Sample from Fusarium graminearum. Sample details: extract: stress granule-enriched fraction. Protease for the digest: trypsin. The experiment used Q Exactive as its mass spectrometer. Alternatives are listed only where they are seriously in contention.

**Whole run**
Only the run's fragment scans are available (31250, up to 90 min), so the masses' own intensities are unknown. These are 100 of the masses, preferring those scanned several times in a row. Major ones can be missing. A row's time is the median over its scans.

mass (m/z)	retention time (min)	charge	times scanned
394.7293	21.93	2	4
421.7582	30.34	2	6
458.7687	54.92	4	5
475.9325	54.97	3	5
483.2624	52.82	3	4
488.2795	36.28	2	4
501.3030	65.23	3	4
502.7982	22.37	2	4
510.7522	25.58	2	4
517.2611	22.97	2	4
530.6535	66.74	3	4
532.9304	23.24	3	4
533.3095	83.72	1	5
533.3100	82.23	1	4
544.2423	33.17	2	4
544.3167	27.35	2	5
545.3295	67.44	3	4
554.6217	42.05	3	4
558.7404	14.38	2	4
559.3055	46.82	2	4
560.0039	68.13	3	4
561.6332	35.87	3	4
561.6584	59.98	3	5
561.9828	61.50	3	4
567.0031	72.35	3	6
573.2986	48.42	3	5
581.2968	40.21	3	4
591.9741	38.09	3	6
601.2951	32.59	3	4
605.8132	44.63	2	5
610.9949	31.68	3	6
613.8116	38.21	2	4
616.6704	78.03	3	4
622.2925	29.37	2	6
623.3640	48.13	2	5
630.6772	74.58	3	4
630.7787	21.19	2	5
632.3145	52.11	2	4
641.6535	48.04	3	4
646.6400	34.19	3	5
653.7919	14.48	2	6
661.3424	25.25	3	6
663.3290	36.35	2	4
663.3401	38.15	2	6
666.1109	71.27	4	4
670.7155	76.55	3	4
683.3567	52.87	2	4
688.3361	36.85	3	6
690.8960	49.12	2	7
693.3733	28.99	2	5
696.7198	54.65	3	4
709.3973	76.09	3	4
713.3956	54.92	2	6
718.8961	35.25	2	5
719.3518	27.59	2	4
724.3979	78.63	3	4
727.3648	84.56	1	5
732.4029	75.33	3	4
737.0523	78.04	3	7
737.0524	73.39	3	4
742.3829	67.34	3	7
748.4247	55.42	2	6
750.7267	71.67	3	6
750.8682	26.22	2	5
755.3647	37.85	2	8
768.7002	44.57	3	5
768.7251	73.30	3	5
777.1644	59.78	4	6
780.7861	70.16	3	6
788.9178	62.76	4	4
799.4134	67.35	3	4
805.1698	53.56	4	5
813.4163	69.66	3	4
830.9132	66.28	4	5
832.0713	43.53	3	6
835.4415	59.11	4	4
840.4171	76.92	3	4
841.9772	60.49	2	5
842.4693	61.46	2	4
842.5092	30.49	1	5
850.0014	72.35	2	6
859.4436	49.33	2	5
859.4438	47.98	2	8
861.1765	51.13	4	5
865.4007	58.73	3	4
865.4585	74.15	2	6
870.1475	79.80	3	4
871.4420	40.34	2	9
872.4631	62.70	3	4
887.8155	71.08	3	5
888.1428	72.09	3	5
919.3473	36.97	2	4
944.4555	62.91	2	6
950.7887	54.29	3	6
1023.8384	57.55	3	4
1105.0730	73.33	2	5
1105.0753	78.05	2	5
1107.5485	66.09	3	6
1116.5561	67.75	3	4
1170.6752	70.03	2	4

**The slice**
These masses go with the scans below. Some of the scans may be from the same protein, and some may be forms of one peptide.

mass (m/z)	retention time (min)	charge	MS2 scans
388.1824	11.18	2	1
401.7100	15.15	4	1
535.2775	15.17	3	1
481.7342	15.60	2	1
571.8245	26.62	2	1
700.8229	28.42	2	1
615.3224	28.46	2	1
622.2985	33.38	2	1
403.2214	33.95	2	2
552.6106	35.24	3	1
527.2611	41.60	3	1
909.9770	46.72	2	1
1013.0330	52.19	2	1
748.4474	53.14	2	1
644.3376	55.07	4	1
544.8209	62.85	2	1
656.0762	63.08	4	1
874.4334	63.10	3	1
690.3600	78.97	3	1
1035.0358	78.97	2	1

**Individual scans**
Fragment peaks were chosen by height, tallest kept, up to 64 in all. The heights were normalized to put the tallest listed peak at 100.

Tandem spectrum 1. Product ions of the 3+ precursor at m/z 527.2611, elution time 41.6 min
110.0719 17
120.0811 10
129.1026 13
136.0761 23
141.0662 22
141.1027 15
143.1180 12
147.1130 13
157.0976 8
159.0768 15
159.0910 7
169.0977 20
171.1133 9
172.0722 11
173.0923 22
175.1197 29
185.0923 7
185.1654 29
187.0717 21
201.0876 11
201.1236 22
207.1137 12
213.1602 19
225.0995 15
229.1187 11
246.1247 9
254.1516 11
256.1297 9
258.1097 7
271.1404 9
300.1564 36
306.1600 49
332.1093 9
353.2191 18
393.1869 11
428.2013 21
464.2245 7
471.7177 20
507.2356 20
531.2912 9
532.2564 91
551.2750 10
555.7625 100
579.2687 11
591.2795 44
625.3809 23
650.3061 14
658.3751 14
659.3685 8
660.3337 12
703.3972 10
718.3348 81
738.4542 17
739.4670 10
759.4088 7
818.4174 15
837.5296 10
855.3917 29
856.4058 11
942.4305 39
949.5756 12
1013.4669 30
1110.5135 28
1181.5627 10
Peak assignments: 110.0719 = imm(H) | 141.1027 = internal-AP-CO | 143.1180 = internal-VA-CO | 159.0768 = a2 | 159.0910 = imm(W) | 169.0977 = internal-AP | 171.1133 = internal-VA | 175.1197 = y1 | 185.1654 = internal-LV-CO | 187.0717 = b2 | 201.1236 = internal-DL-CO | 213.1602 = internal-LV | 225.0995 = internal-SH | 229.1187 = internal-DL | 256.1297 = internal-PAS | 300.1564 = b3 | 306.1600 = y2 | 393.1869 = internal-PASH | 428.2013 = y6(2+) | 471.7177 = y7(2+) | 507.2356 = y8(2+) | 532.2564 = y4 | 555.7625 = y9(2+) | 579.2687 = internal-PASHW | 591.2795 = y10(2+) | 718.3348 = y5 | 855.3917 = y6 | 942.4305 = y7 | 1013.4669 = y8 | 1110.5135 = y9 | 1181.5627 = y10
Assignment: ADLVAPASHWPEMR (prob. 99%)
Source protein: Diphosphomevalonate decarboxylase ERG19 (ERG19, I1S130, Gibberella zeae)

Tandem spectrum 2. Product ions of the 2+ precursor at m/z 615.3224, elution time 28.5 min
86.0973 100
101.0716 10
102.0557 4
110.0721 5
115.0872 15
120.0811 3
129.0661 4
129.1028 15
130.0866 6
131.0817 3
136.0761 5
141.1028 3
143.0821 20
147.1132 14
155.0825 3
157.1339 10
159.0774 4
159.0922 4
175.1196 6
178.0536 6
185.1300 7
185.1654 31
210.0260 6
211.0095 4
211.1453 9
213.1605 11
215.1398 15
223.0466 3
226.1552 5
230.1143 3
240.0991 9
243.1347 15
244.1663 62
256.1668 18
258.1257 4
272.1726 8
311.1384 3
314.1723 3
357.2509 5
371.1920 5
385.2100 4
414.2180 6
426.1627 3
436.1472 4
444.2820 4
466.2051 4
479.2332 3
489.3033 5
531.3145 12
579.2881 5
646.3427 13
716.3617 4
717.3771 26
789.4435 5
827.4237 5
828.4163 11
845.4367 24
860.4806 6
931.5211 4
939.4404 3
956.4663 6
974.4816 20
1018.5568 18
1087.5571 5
Peak assignments: 86.0973 = imm(L/I) | 101.0716 = imm(Q) | 102.0557 = imm(E) | 115.0872 = a2 | 129.1028 = y1-H2O | 130.0866 = y1-NH3 | 143.0821 = b2 | 147.1132 = y1 | 157.1339 = internal-AL-CO | 185.1300 = internal-AL | 211.1453 = internal-LP | 215.1398 = internal-LE-CO | 226.1552 = y2-H2O | 243.1347 = internal-LE | 244.1663 = y2 | 256.1668 = b3 | 314.1723 = internal-ALE | 357.2509 = y3 | 371.1920 = internal-LEQ | 385.2100 = b4 | 414.2180 = y8-H2O(2+) | 444.2820 = y4 | 479.2332 = y9-NH3(2+) | 531.3145 = y5 | 646.3427 = y6 | 717.3771 = y7 | 827.4237 = y8-H2O | 828.4163 = y8-NH3 | 845.4367 = y8 | 956.4663 = y9-H2O | 974.4816 = y9 | 1087.5571 = y10
Assignment: AALEQADSSLPK (prob. 99%)
Source protein: Diphosphomevalonate decarboxylase ERG19 (ERG19, I1S130, Gibberella zeae)
Another precursor seems to contribute: LVSAASNVTLQK, 2+, precursor 615.86. Ions: 213.1605 = b2 | 489.3033 = y4 | 789.4435 = y7 | 860.4806 = y8 | 931.5211 = y9 | 1018.5568 = y10

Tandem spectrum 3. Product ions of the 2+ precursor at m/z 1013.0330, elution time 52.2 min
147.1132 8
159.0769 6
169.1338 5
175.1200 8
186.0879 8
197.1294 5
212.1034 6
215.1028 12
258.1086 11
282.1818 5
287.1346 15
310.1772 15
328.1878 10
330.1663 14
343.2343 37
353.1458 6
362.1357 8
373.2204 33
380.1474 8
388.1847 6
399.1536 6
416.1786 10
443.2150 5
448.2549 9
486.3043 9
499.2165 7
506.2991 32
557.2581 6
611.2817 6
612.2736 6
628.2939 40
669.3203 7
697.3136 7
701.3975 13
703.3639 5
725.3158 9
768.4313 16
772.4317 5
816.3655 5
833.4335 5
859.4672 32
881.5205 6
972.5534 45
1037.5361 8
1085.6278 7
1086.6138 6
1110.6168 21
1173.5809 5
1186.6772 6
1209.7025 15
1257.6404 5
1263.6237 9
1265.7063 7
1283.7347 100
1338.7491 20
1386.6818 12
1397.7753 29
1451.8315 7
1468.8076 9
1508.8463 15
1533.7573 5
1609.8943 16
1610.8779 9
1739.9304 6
Peak assignments: 147.1132 = y1 | 159.0769 = b2 | 287.1346 = b3 | 330.1663 = internal-EVT | 343.2343 = y3 | 388.1847 = a4 | 399.1536 = b4-NH3 | 416.1786 = b4 | 499.2165 = b5-H2O | 506.2991 = y4 | 669.3203 = b7-H2O | 768.4313 = y6 | 816.3655 = b8 | 881.5205 = y7 | 1110.6168 = y9 | 1209.7025 = y10 | 1257.6404 = b12 | 1338.7491 = y11 | 1451.8315 = y12 | 1508.8463 = y13 | 1609.8943 = y14
Assignment: TGQETGLEVTQLYVYPVK (prob. 99%)
Source protein: MOSC domain-containing protein (FUG_LOCUS202778, A0A4E9DUV4, Gibberella zeae)
Another precursor seems to contribute: DTYLFGGVNDAAVAEAEGVK, 2+, precursor 1013.49. Ions: 380.1474 = b3 | 703.3639 = y7 | 1173.5809 = y12 | 1386.6818 = y15 | 1533.7573 = y16

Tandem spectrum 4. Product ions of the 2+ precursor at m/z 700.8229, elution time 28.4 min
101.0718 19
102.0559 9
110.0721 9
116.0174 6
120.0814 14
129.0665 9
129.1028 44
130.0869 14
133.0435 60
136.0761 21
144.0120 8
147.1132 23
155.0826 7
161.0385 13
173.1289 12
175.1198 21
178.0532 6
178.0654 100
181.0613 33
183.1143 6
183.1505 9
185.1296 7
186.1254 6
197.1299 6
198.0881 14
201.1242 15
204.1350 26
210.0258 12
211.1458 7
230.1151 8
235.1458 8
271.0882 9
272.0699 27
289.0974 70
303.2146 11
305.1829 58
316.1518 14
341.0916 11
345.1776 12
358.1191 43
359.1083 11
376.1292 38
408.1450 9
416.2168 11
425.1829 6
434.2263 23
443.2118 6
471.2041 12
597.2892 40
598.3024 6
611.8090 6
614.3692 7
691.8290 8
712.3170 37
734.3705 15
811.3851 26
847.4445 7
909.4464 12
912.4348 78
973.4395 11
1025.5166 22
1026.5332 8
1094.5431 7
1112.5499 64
Peak assignments: 101.0718 = imm(Q) | 102.0559 = imm(E) | 129.1028 = y1-H2O | 130.0869 = y1-NH3 | 133.0435 = a1 | 136.0761 = imm(Y) | 147.1132 = y1 | 173.1289 = internal-SI-CO | 183.1143 = internal-SI-H2O | 186.1254 = y2-H2O | 201.1242 = internal-SI | 204.1350 = y2 | 271.0882 = b2-H2O | 272.0699 = b2-NH3 | 289.0974 = b2 | 305.1829 = y3 | 316.1518 = internal-TVD | 358.1191 = b3-H2O | 376.1292 = b3 | 416.2168 = y4-H2O | 434.2263 = y4 | 471.2041 = b4-H2O | 597.2892 = y5 | 611.8090 = y11-H2O(2+) | 712.3170 = y6 | 811.3851 = y7 | 912.4348 = y8 | 1025.5166 = y9 | 1094.5431 = y10-H2O | 1112.5499 = y10
Assignment: C[Carbamidomethyl]QSITVDYETGK (prob. 99%)
Source protein: MOSC domain-containing protein (FUG_LOCUS202778, A0A4E9DUV4, Gibberella zeae)

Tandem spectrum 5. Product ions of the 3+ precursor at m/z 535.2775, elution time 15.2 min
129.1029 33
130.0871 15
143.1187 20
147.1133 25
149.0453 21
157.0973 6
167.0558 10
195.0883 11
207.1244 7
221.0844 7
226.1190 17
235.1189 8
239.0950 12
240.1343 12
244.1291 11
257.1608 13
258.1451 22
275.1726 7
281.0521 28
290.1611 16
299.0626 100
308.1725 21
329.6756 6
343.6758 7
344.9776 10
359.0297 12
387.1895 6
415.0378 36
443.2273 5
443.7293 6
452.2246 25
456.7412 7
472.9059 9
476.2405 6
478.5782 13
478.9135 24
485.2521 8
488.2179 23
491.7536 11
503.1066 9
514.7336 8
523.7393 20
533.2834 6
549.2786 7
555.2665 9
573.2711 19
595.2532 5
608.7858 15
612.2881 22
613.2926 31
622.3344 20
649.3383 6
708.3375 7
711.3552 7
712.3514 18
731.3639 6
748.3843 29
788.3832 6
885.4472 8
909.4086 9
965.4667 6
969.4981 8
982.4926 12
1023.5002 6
Peak assignments: 129.1029 = y1-H2O | 130.0871 = y1-NH3 | 143.1187 = a2 | 147.1133 = y1 | 257.1608 = y2-H2O | 258.1451 = y2-NH3 | 275.1726 = y2 | 290.1611 = b3-H2O | 308.1725 = b3 | 387.1895 = internal-SDAL | 443.2273 = y8(2+) | 443.7293 = y8(2+) iso1 | 452.2246 = b5 | 478.5782 = y14(3+) | 491.7536 = y9(2+) | 533.2834 = b6-H2O | 573.2711 = b12(2+) | 595.2532 = internal-PHSSDA | 608.7858 = b13(2+) | 622.3344 = b7 | 731.3639 = y7-NH3 | 748.3843 = y7 | 885.4472 = y8 | 965.4667 = y9-NH3 | 982.4926 = y9
Assignment: AVHGSVAPHSSDALQK (prob. 99%)
Source protein: MOSC domain-containing protein (FUG_LOCUS202778, A0A4E9DUV4, Gibberella zeae)
Another precursor seems to contribute: VGSLVGHENR, 2+, precursor 534.28. Ions: 157.0973 = b2 | 244.1291 = b3 | 555.2665 = y4 | 612.2881 = y5 | 711.3552 = y6

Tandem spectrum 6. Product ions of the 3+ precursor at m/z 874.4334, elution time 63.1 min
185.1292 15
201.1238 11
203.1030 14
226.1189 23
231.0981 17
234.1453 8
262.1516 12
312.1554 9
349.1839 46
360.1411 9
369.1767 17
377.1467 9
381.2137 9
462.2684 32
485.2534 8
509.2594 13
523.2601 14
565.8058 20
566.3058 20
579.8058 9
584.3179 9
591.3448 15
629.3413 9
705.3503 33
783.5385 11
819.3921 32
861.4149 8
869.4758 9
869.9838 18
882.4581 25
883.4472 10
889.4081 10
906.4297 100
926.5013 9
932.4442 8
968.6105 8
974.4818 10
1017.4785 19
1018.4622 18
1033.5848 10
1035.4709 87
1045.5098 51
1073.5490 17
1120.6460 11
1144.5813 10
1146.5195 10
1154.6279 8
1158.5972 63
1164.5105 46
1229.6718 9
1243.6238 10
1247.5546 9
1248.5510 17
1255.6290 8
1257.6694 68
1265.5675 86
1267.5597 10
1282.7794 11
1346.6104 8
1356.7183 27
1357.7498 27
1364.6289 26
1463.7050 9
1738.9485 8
Peak assignments: 185.1292 = b2 | 201.1238 = internal-VT | 203.1030 = internal-TE-CO | 231.0981 = internal-TE | 262.1516 = y2 | 349.1839 = y3 | 360.1411 = internal-TEE | 377.1467 = internal-FND | 462.2684 = y4 | 485.2534 = internal-IAHY | 523.2601 = b9(2+) | 579.8058 = b10(2+) | 629.3413 = b11(2+) | 705.3503 = y6 | 819.3921 = y7 | 861.4149 = y15-H2O(2+) | 882.4581 = b8 | 889.4081 = y8-NH3 | 906.4297 = y8 | 974.4818 = y17(2+) | 1017.4785 = y9-H2O | 1018.4622 = y9-NH3 | 1035.4709 = y9 | 1045.5098 = b9 | 1146.5195 = y10-H2O | 1158.5972 = b10 | 1164.5105 = y10 | 1229.6718 = a11 | 1247.5546 = y11-H2O | 1248.5510 = y11-NH3 | 1257.6694 = b11 | 1265.5675 = y11 | 1346.6104 = y12-H2O | 1356.7183 = b12 | 1364.6289 = y12 | 1463.7050 = y13
Assignment: LAFNDIAHYLVVTEESNNELSSR (prob. 99%)
Source protein: MOSC domain-containing protein (FUG_LOCUS202778, A0A4E9DUV4, Gibberella zeae)

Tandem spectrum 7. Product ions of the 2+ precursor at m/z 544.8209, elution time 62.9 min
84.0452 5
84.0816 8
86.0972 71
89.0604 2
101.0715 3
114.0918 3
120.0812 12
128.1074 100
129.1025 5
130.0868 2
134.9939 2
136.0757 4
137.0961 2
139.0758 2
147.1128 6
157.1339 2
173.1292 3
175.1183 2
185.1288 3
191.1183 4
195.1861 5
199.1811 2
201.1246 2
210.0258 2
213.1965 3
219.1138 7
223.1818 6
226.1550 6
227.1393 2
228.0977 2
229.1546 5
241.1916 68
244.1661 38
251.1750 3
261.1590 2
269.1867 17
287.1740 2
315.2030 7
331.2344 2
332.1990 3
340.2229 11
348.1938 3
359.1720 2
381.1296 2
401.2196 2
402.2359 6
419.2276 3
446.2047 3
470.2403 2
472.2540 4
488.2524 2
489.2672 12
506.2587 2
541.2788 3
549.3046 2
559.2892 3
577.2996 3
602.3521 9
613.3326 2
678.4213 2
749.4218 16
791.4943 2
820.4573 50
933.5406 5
Peak assignments: nothing assigned
Assignment: none found

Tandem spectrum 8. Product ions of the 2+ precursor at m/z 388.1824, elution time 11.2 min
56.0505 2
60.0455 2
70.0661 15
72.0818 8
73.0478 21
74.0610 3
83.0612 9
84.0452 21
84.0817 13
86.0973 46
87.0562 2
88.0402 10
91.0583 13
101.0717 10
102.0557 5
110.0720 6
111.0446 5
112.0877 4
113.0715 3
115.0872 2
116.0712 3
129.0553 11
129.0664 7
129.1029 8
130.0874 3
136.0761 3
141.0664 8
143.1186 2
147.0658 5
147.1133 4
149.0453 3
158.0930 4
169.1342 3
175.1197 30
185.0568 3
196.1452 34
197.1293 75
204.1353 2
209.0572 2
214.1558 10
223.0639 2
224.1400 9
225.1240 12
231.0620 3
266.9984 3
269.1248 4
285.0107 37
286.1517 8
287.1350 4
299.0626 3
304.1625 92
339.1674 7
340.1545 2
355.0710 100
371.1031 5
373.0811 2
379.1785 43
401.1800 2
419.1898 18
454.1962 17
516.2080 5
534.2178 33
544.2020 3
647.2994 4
Peak assignments: 72.0818 = imm(V) | 84.0452 = imm(E-H2O) | 88.0402 = imm(D) | 102.0557 = imm(E) | 112.0877 = imm(R-NH3) | 143.1186 = a2 | 158.0930 = y1-NH3 | 175.1197 = y1 | 214.1558 = a3 | 224.1400 = b3-H2O | 339.1674 = b4-H2O | 379.1785 = precursor-H2O(2+) | 401.1800 = y3-H2O | 419.1898 = y3 | 516.2080 = y4-H2O | 534.2178 = y4
Assignment: AVADEDR (prob. 30%) or AVADDER (prob. 15%)
Source protein: Pre-mRNA-splicing factor SYF1 (FUG_LOCUS72766, A0A2H3GK80, Gibberella zeae), if the peptide is right

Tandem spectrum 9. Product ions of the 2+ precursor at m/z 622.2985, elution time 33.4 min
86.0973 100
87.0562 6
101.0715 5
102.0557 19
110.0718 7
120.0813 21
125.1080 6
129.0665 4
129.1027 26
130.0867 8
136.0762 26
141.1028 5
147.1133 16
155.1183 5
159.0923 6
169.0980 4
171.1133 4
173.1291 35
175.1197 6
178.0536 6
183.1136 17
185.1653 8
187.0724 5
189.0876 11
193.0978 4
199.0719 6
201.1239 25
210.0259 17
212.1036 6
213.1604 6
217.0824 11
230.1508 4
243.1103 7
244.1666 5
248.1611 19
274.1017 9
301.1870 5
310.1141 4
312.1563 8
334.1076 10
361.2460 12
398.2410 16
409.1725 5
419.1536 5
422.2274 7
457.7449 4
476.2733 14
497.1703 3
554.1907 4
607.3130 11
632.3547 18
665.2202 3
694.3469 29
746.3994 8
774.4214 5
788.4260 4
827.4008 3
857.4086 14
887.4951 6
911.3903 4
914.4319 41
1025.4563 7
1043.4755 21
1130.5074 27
Peak assignments: 86.0973 = imm(L/I) | 102.0557 = imm(E) | 129.1027 = y1-H2O | 130.0867 = y1-NH3 | 136.0762 = imm(Y) | 147.1133 = y1 | 173.1291 = a2 | 183.1136 = b2-H2O | 187.0724 = internal-EG | 189.0876 = internal-SE-CO | 199.0719 = internal-SE-H2O | 201.1239 = b2 | 217.0824 = internal-SE | 230.1508 = y2-H2O | 248.1611 = y2 | 274.1017 = internal-SEG | 312.1563 = b3-H2O | 334.1076 = internal-SMD | 361.2460 = y3 | 476.2733 = y4 | 497.1703 = internal-YSMD | 607.3130 = y5 | 694.3469 = y6 | 857.4086 = y7 | 914.4319 = y8 | 1025.4563 = y9-H2O | 1043.4755 = y9 | 1130.5074 = y10
Assignment: LSEGYSMDITK (prob. 99%)
Source protein: MOSC domain-containing protein (FUG_LOCUS202778, A0A4E9DUV4, Gibberella zeae)

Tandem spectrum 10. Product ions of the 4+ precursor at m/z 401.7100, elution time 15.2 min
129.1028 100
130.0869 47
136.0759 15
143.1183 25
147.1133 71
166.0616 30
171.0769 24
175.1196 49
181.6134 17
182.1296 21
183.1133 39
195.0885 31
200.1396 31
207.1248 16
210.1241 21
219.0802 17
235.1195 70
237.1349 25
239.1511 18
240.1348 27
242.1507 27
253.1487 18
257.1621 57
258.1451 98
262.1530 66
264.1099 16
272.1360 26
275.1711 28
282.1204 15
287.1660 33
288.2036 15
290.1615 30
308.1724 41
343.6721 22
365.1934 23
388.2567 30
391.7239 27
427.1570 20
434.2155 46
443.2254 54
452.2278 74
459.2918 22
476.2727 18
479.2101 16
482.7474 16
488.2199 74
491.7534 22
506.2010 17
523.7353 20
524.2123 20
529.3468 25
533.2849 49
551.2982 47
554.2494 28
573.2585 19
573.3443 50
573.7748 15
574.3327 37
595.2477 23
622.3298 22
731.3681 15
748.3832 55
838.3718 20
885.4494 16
The same neutral mass as scan 5, in a different charge state and at about the same time. Shared peaks include scan 5's b5, b7, y1, y2, y7, y8, y8(2+) and y9(2+).
Peak assignments: 129.1028 = y1-H2O | 130.0869 = y1-NH3 | 143.1183 = a2 | 147.1133 = y1 | 257.1621 = y2-H2O | 258.1451 = y2-NH3 | 264.1099 = internal-HGS-H2O | 275.1711 = y2 | 282.1204 = internal-HGS | 290.1615 = b3-H2O | 308.1724 = b3 | 365.1934 = b4 | 388.2567 = y3 | 427.1570 = internal-HSSD | 434.2155 = b5-H2O | 443.2254 = y8(2+) | 452.2278 = b5 | 459.2918 = y4 | 482.7474 = y9-H2O(2+) | 491.7534 = y9(2+) | 524.2123 = internal-PHSSD | 533.2849 = b6-H2O | 551.2982 = b6 | 595.2477 = internal-PHSSDA | 622.3298 = b7 | 731.3681 = y7-NH3 | 748.3832 = y7 | 885.4494 = y8
Assignment: AVHGSVAPHSSDALQK (prob. 99%)
Source protein: MOSC domain-containing protein (FUG_LOCUS202778, A0A4E9DUV4, Gibberella zeae)

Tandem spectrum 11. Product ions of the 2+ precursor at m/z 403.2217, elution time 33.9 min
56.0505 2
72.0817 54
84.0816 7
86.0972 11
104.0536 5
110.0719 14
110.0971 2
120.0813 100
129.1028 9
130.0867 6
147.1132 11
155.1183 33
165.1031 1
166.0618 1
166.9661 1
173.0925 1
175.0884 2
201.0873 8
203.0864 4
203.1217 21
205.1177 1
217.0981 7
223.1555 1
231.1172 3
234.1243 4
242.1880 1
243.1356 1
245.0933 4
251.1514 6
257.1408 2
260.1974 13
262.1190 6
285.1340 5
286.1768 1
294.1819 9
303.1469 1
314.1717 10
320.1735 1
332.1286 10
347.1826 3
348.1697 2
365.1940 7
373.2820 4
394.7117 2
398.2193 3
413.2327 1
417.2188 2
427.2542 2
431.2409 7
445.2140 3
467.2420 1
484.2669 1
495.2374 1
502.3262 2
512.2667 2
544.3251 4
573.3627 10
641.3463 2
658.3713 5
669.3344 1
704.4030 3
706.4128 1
Peak assignments: nothing assigned
Assignment: none found

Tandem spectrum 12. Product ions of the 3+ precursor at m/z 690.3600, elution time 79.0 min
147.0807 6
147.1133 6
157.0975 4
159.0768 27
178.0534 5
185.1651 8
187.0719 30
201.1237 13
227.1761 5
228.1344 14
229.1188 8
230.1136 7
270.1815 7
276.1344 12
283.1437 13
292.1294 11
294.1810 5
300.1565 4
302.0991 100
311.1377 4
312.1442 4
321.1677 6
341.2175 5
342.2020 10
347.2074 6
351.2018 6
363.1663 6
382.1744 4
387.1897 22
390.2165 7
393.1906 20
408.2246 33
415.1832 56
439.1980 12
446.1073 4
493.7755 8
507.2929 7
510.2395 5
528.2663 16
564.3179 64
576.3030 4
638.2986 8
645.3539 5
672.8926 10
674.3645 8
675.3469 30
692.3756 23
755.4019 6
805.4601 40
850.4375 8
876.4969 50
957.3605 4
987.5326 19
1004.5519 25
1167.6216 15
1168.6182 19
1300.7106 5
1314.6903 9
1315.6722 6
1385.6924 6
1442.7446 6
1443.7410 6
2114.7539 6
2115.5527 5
Peak assignments: 147.1133 = y1 | 157.0975 = internal-VG | 159.0768 = a2 | 187.0719 = b2 | 201.1237 = internal-DI-CO | 227.1761 = internal-II | 228.1344 = internal-VGA | 229.1188 = internal-DI | 270.1815 = internal-IVG | 276.1344 = internal-GAF | 283.1437 = internal-FY-CO | 292.1294 = internal-YQ | 294.1810 = y2 | 300.1565 = internal-ADI | 302.0991 = b3 | 311.1377 = internal-FY | 341.2175 = internal-IVGA | 342.2020 = internal-DII | 351.2018 = y3 | 363.1663 = internal-YQA | 382.1744 = internal-AFY | 387.1897 = a4 | 390.2165 = y4-H2O | 408.2246 = y4 | 415.1832 = b4 | 439.1980 = internal-FYQ | 507.2929 = y5 | 510.2395 = internal-AFYQ | 528.2663 = b5 | 564.3179 = y6 | 675.3469 = y7-NH3 | 692.3756 = y7 | 755.4019 = b8 | 805.4601 = y8 | 876.4969 = y9 | 987.5326 = y10-NH3 | 1004.5519 = y10 | 1167.6216 = y11 | 1168.6182 = y11 iso1 | 1314.6903 = y12 | 1442.7446 = y14 | 1443.7410 = y14 iso1
Assignment: DADIIVGAFYQALQGVGGFK (prob. 99%)
Source protein: Diphosphomevalonate decarboxylase ERG19 (ERG19, I1S130, Gibberella zeae)

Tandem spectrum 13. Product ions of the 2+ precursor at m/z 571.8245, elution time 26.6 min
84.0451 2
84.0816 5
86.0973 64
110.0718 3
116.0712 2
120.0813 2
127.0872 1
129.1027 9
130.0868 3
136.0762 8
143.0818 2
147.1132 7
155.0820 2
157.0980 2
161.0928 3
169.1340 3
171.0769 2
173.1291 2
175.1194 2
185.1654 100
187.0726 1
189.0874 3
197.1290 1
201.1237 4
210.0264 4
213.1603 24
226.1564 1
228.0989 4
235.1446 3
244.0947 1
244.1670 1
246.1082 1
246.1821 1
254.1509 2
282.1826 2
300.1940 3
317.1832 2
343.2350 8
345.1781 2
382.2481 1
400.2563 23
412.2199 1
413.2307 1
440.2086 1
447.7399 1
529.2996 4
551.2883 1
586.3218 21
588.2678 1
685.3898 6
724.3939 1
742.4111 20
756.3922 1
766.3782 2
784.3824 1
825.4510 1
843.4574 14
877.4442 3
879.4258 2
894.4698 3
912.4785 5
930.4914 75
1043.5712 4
Peak assignments: 84.0451 = imm(E-H2O) | 84.0816 = imm(K-NH3) | 86.0973 = imm(L/I) | 127.0872 = internal-GP-CO | 129.1027 = y1-H2O | 130.0868 = y1-NH3 | 147.1132 = y1 | 155.0820 = internal-GP | 157.0980 = internal-GV | 161.0928 = internal-ST-CO | 169.1340 = internal-PV-CO | 171.0769 = internal-ST-H2O | 173.1291 = internal-IS-CO | 185.1654 = a2 | 187.0726 = internal-GE | 189.0874 = internal-ST | 197.1290 = internal-PV | 201.1237 = internal-IS | 213.1603 = b2 | 228.0989 = internal-STG-H2O | 244.0947 = internal-GEG | 246.1082 = internal-STG | 246.1821 = y2 | 254.1509 = internal-GPV | 282.1826 = b3-H2O | 300.1940 = b3 | 343.2350 = y3 | 345.1781 = internal-STGV | 382.2481 = y4-H2O | 400.2563 = y4 | 413.2307 = y9-H2O(2+) | 529.2996 = y5 | 586.3218 = y6 | 685.3898 = y7 | 724.3939 = y8-H2O | 742.4111 = y8 | 825.4510 = y9-H2O | 843.4574 = y9 | 912.4785 = y10-H2O | 930.4914 = y10 | 1043.5712 = y11
Assignment: VISTGVGEGPVK (prob. 99%)
Source protein: Diphosphomevalonate decarboxylase ERG19 (ERG19, I1S130, Gibberella zeae)

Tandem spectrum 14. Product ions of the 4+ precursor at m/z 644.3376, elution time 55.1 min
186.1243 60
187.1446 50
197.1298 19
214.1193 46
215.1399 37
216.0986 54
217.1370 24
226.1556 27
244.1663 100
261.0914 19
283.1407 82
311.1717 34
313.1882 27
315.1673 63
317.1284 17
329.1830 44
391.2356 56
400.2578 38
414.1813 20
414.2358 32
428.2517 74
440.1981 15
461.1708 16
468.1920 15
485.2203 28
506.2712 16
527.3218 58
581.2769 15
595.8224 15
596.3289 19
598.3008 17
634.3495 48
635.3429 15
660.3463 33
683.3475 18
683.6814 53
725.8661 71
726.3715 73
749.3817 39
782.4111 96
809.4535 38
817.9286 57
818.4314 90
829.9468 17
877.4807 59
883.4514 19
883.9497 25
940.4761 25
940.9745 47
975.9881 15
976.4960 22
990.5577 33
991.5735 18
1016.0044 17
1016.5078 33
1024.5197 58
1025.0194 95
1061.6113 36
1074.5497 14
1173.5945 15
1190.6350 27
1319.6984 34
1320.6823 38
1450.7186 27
Peak assignments: 186.1243 = internal-NV-CO | 187.1446 = a2 | 197.1298 = b2-H2O | 214.1193 = internal-NV | 215.1399 = b2 | 216.0986 = internal-TN | 226.1556 = y2-H2O | 244.1663 = y2 | 261.0914 = internal-ME | 283.1407 = internal-PAN | 311.1717 = b3-H2O | 313.1882 = internal-NVV | 315.1673 = internal-TNV | 317.1284 = internal-ANM | 329.1830 = b3 | 391.2356 = y3 | 400.2578 = a4 | 414.1813 = internal-PANM | 414.2358 = internal-TNVV | 428.2517 = b4 | 461.1708 = internal-MEEA | 485.2203 = internal-PANMA | 527.3218 = b5 | 595.8224 = y10(2+) | 596.3289 = y10(2+) iso1 | 598.3008 = internal-PANMAL | 634.3495 = y5 | 660.3463 = y11(2+) | 683.3475 = y18(3+) | 725.8661 = y12(2+) | 726.3715 = y12(2+) iso1 | 749.3817 = y6 | 782.4111 = y13(2+) | 809.4535 = b8 | 817.9286 = y14(2+) | 818.4314 = y14(2+) iso1 | 877.4807 = y7 | 883.4514 = y15(2+) | 883.9497 = y15(2+) iso1 | 975.9881 = y17(2+) | 976.4960 = y17(2+) iso1 | 990.5577 = y8 | 1016.0044 = y18-NH3(2+) | 1016.5078 = y18-NH3(2+) iso1 | 1024.5197 = y18(2+) | 1025.0194 = y18(2+) iso1 | 1061.6113 = y9 | 1190.6350 = y10 | 1319.6984 = y11 | 1450.7186 = y12
Assignment: ITNVVPANMALMEEAIKDKDFPK (prob. 99%)
Source protein: Diphosphomevalonate decarboxylase ERG19 (ERG19, I1S130, Gibberella zeae)

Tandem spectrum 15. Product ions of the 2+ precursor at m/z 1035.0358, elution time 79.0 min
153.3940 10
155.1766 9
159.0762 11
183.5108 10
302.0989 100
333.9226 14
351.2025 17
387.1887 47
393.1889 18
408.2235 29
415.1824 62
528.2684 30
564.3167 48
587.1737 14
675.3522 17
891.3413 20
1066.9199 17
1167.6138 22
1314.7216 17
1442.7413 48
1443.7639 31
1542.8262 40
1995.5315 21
The same neutral mass as scan 12, in a different charge state and at about the same time. Recurring here: that scan's b3, b4, b5, y3, y4, y6, y11 and y14.
Peak assignments: 159.0762 = a2 | 302.0989 = b3 | 351.2025 = y3 | 387.1887 = a4 | 408.2235 = y4 | 415.1824 = b4 | 528.2684 = b5 | 564.3167 = y6 | 675.3522 = y7-NH3 | 1167.6138 = y11 | 1442.7413 = y14
Assignment: DADIIVGAFYQALQGVGGFK (prob. 90%)
Source protein: Diphosphomevalonate decarboxylase ERG19 (ERG19, I1S130, Gibberella zeae)

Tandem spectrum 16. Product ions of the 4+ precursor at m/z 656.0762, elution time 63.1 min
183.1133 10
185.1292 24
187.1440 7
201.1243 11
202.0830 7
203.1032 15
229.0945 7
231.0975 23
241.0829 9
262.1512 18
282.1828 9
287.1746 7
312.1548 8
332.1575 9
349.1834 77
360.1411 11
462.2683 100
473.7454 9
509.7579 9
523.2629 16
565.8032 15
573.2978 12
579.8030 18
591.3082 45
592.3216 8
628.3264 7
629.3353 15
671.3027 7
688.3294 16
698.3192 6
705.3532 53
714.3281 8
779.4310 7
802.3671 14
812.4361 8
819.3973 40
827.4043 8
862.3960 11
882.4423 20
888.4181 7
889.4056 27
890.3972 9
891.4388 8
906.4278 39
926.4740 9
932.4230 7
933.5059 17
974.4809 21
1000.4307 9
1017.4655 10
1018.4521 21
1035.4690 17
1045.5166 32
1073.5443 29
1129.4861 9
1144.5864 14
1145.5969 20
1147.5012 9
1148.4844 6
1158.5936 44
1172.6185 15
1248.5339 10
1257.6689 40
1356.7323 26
Same neutral mass as scan 6, in a different charge state and at about the same time. Shared peaks include scan 6's y2, y3, y4, y6, y7, y8, y9 and y17(2+).
Peak assignments: 183.1133 = internal-VT-H2O | 185.1292 = b2 | 201.1243 = internal-VT | 202.0830 = internal-SN | 203.1032 = internal-TE-CO | 229.0945 = internal-NN | 231.0975 = internal-TE | 262.1512 = y2 | 332.1575 = y3-NH3 | 349.1834 = y3 | 360.1411 = internal-TEE | 462.2683 = y4 | 523.2629 = b9(2+) | 573.2978 = y5-H2O | 579.8030 = b10(2+) | 591.3082 = y5 | 629.3353 = b11(2+) | 688.3294 = y6-NH3 | 705.3532 = y6 | 802.3671 = y7-NH3 | 819.3973 = y7 | 882.4423 = b8 | 888.4181 = y8-H2O | 889.4056 = y8-NH3 | 906.4278 = y8 | 974.4809 = y17(2+) | 1017.4655 = y9-H2O | 1018.4521 = y9-NH3 | 1035.4690 = y9 | 1045.5166 = b9 | 1147.5012 = y10-NH3 | 1158.5936 = b10 | 1248.5339 = y11-NH3 | 1257.6689 = b11 | 1356.7323 = b12
Assignment: LAFNDIAHYLVVTEESNNELSSR (prob. 99%)
Source protein: MOSC domain-containing protein (FUG_LOCUS202778, A0A4E9DUV4, Gibberella zeae)

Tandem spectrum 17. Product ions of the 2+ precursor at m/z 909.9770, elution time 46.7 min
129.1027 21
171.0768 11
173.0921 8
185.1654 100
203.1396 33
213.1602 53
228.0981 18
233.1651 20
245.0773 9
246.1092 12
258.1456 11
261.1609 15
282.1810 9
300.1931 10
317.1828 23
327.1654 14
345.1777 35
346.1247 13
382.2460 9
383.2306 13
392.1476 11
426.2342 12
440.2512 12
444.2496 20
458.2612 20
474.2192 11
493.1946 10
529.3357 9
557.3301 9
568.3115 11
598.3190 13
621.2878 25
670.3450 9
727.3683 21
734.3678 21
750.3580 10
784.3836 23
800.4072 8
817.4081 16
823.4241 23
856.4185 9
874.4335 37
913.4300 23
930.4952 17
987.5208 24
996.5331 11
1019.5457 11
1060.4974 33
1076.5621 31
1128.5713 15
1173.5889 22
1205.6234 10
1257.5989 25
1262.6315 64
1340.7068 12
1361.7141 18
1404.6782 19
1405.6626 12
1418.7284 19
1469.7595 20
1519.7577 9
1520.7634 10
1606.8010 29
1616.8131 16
Relative to scan 13, this peptide measures about 676.31 Da heavier. Recurring here: that scan's b2 and b3. Moved by the same mass: scan 13's y1 to 823.4241 (y7 here), y3 to 1019.5457 (y9 here), y4 to 1076.5621 (y10 here), y5 to 1205.6234 (y11 here), y6 to 1262.6315 (y12 here).
Peak assignments: 185.1654 = a2 | 203.1396 = y2 | 213.1602 = b2 | 228.0981 = internal-STG-H2O | 233.1651 = internal-FL-CO | 245.0773 = internal-DE | 246.1092 = internal-STG | 258.1456 = internal-TGV | 261.1609 = internal-FL | 282.1810 = b3-H2O | 300.1931 = b3 | 327.1654 = internal-KTD-H2O | 345.1777 = internal-KTD | 346.1247 = internal-TDE | 382.2460 = internal-GPVK | 383.2306 = b4-H2O | 392.1476 = internal-DEF | 440.2512 = b5-H2O | 444.2496 = internal-VKTD | 458.2612 = b5 | 474.2192 = internal-KTDE | 493.1946 = internal-TDEF | 529.3357 = a6 | 557.3301 = b6 | 670.3450 = internal-PVKTDE | 800.4072 = b9 | 823.4241 = y7 | 996.5331 = b11 | 1019.5457 = y9 | 1076.5621 = y10 | 1205.6234 = y11 | 1262.6315 = y12 | 1340.7068 = b14 | 1361.7141 = y13 | 1418.7284 = y14 | 1469.7595 = b15 | 1519.7577 = y15 | 1520.7634 = y15 iso1 | 1606.8010 = y16 | 1616.8131 = b16
Assignment: VISTGVGEGPVKTDEFLA (prob. 99%)
Source protein: Diphosphomevalonate decarboxylase ERG19 (ERG19, I1S130, Gibberella zeae)

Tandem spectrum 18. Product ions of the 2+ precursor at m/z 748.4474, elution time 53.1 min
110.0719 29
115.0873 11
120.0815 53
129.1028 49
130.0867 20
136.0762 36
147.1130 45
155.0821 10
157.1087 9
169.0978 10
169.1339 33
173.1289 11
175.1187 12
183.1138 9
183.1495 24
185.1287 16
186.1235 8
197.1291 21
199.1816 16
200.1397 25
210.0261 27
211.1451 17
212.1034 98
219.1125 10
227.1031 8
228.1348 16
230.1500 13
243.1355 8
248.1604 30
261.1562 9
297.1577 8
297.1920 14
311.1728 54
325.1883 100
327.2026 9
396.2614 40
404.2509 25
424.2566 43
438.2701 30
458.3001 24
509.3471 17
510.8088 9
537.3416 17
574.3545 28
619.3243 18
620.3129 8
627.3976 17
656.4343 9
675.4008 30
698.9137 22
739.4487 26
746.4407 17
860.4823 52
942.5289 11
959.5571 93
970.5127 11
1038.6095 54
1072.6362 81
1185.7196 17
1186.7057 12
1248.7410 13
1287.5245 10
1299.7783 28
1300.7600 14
Peak assignments: 129.1028 = y1-H2O | 130.0867 = y1-NH3 | 147.1130 = y1 | 169.1339 = a2 | 197.1291 = b2 | 200.1397 = internal-NI-CO | 212.1034 = internal-PN | 228.1348 = internal-NI | 311.1728 = b3 | 325.1883 = internal-PNI | 327.2026 = internal-IVN | 396.2614 = a4 | 404.2509 = y4 | 424.2566 = b4 | 438.2701 = internal-PNII | 509.3471 = a5 | 537.3416 = b5 | 574.3545 = y6 | 675.4008 = y7 | 698.9137 = y14(2+) | 739.4487 = precursor-H2O(2+) | 746.4407 = y8 | 860.4823 = y9 | 942.5289 = y10-NH3 | 959.5571 = y10 | 1072.6362 = y11 | 1185.7196 = y12 | 1299.7783 = y13
Assignment: VPNIIVNATGLGSLK (prob. 99%)
Source protein: Dol-P-Man:Man(5)GlcNAc(2)-PP-Dol alpha-1,3-mannosyltransferase (MDCFG202_LOCUS369426, A0A9N8WUM4, Gibberella zeae)

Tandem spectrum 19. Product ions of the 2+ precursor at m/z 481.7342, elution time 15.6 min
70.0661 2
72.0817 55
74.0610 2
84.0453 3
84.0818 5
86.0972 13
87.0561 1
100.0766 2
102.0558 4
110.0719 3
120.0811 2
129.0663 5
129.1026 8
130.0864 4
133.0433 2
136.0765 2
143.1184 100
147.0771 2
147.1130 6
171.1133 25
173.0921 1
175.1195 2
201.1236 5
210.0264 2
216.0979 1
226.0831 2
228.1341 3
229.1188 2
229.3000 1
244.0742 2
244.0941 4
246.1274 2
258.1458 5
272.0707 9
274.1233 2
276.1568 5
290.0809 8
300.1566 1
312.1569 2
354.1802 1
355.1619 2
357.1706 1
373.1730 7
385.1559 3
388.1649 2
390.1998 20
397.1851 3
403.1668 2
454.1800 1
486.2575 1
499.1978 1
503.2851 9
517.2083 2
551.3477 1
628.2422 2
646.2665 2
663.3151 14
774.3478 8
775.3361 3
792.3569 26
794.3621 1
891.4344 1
Peak assignments: 72.0817 = imm(V) | 84.0453 = imm(E-H2O) | 84.0818 = imm(K-NH3) | 86.0972 = imm(L/I) | 87.0561 = imm(N) | 102.0558 = imm(E) | 129.1026 = y1-H2O | 130.0864 = y1-NH3 | 133.0433 = imm(C(cam)) | 143.1184 = a2 | 147.1130 = y1 | 171.1133 = b2 | 201.1236 = internal-VE-CO | 216.0979 = internal-NE-CO | 226.0831 = internal-NE-H2O | 228.1341 = internal-IN | 229.1188 = internal-VE | 244.0941 = internal-NE | 246.1274 = internal-C[Carbamidomethyl]I-CO | 258.1458 = y2-H2O | 272.0707 = internal-EC[Carbamidomethyl]-H2O | 274.1233 = internal-C[Carbamidomethyl]I | 276.1568 = y2 | 290.0809 = internal-EC[Carbamidomethyl] | 300.1566 = b3 | 373.1730 = y3-NH3 | 385.1559 = internal-EC[Carbamidomethyl]I-H2O | 388.1649 = y6-NH3(2+) | 390.1998 = y3 | 403.1668 = internal-EC[Carbamidomethyl]I | 486.2575 = y4-NH3 | 503.2851 = y4 | 517.2083 = internal-EC[Carbamidomethyl]IN | 663.3151 = y5 | 774.3478 = y6-H2O | 775.3361 = y6-NH3 | 792.3569 = y6 | 891.4344 = y7
Assignment: AVEC[Carbamidomethyl]INEK (prob. 99%)
Source protein: Diphosphomevalonate decarboxylase ERG19 (ERG19, I1S130, Gibberella zeae)

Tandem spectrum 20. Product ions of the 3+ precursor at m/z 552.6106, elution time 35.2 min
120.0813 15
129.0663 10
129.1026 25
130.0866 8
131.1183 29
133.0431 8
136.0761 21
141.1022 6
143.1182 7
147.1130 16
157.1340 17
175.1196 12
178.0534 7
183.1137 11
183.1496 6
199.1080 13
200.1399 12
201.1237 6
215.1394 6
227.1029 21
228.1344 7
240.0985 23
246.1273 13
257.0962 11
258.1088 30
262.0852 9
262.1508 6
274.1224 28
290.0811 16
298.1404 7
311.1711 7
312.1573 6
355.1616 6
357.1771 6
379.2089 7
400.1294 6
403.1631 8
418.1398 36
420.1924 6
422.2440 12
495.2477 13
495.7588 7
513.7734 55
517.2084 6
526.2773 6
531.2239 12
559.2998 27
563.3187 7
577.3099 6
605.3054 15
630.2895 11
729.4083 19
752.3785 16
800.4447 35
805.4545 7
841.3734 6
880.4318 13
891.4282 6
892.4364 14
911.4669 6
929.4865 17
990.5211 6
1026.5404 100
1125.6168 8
Peak assignments: 120.0813 = imm(F) | 129.0663 = internal-AG | 129.1026 = y1-H2O | 130.0866 = y1-NH3 | 133.0431 = imm(C(cam)) | 147.1130 = y1 | 199.1080 = internal-PE-CO | 200.1399 = internal-QV-CO | 227.1029 = internal-PE | 228.1344 = internal-QV | 240.0985 = internal-EQ-H2O | 246.1273 = a2 | 258.1088 = internal-EQ | 262.0852 = internal-C[Carbamidomethyl]E-CO | 274.1224 = b2 | 290.0811 = internal-C[Carbamidomethyl]E | 298.1404 = internal-PEA | 355.1616 = internal-PEAG | 357.1771 = internal-EQV | 379.2089 = internal-AGIH | 400.1294 = internal-C[Carbamidomethyl]EQ-H2O | 403.1631 = b3 | 418.1398 = internal-C[Carbamidomethyl]EQ | 422.2440 = y3 | 513.7734 = y9(2+) | 517.2084 = internal-C[Carbamidomethyl]EQV | 526.2773 = internal-IHFQ | 531.2239 = b4 | 559.2998 = y4 | 605.3054 = internal-PEAGIH | 630.2895 = b5 | 729.4083 = y6 | 800.4447 = y7 | 929.4865 = y8 | 1026.5404 = y9 | 1125.6168 = y10
Assignment: LC[Carbamidomethyl]EQVPEAGIHFQK (prob. 99%)
Source protein: Dol-P-Man:Man(5)GlcNAc(2)-PP-Dol alpha-1,3-mannosyltransferase (MDCFG202_LOCUS369426, A0A9N8WUM4, Gibberella zeae)

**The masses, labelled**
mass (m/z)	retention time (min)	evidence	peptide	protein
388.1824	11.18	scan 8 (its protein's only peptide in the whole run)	AVADEDR (only a guess)	Pre-mRNA-splicing factor SYF1 (A0A2H3GK80), if the peptide is right (rests on one peptide)
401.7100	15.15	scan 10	AVHGSVAPHSSDALQK	MOSC domain-containing protein (A0A4E9DUV4)
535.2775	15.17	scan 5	AVHGSVAPHSSDALQK	MOSC domain-containing protein (A0A4E9DUV4)
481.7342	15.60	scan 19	AVEC[Carbamidomethyl]INEK	ERG19
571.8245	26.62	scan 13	VISTGVGEGPVK	ERG19
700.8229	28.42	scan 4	C[Carbamidomethyl]QSITVDYETGK	MOSC domain-containing protein (A0A4E9DUV4)
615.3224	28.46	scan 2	AALEQADSSLPK	ERG19
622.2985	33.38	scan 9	LSEGYSMDITK	MOSC domain-containing protein (A0A4E9DUV4)
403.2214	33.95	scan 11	no label	-
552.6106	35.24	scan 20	LC[Carbamidomethyl]EQVPEAGIHFQK	Dol-P-Man:Man(5)GlcNAc(2)-PP-Dol alpha-1,3-mannosyltransferase (A0A9N8WUM4)
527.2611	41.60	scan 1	ADLVAPASHWPEMR	ERG19
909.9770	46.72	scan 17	VISTGVGEGPVKTDEFLA	ERG19
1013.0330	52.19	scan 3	TGQETGLEVTQLYVYPVK	MOSC domain-containing protein (A0A4E9DUV4)
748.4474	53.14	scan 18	VPNIIVNATGLGSLK	Dol-P-Man:Man(5)GlcNAc(2)-PP-Dol alpha-1,3-mannosyltransferase (A0A9N8WUM4)
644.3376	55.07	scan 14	ITNVVPANMALMEEAIKDKDFPK	ERG19
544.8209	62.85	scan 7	no label	-
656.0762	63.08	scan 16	LAFNDIAHYLVVTEESNNELSSR	MOSC domain-containing protein (A0A4E9DUV4)
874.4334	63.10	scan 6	LAFNDIAHYLVVTEESNNELSSR	MOSC domain-containing protein (A0A4E9DUV4)
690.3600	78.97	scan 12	DADIIVGAFYQALQGVGGFK	ERG19
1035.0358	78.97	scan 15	DADIIVGAFYQALQGVGGFK	ERG19

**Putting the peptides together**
- Scans 1, 2, 12, 13, 14, 15, 17 and 19: 7 peptides of Diphosphomevalonate decarboxylase ERG19 (ERG19, I1S130, Gibberella zeae). These scans cover residues 91-102, 184-197, 230-252, 288-295, 319-338 and 365-382 of its 382 residues.
- Scans 3, 4, 5, 6, 9, 10 and 16: 5 peptides of MOSC domain-containing protein (FUG_LOCUS202778, A0A4E9DUV4, Gibberella zeae). These scans cover residues 27-44, 175-190, 211-244 and 283-294 of its 372 residues.
- Scans 18 and 20: 2 peptides of Dol-P-Man:Man(5)GlcNAc(2)-PP-Dol alpha-1,3-mannosyltransferase (MDCFG202_LOCUS369426, A0A9N8WUM4, Gibberella zeae). These scans cover residues 75-88 and 187-201 of its 794 residues.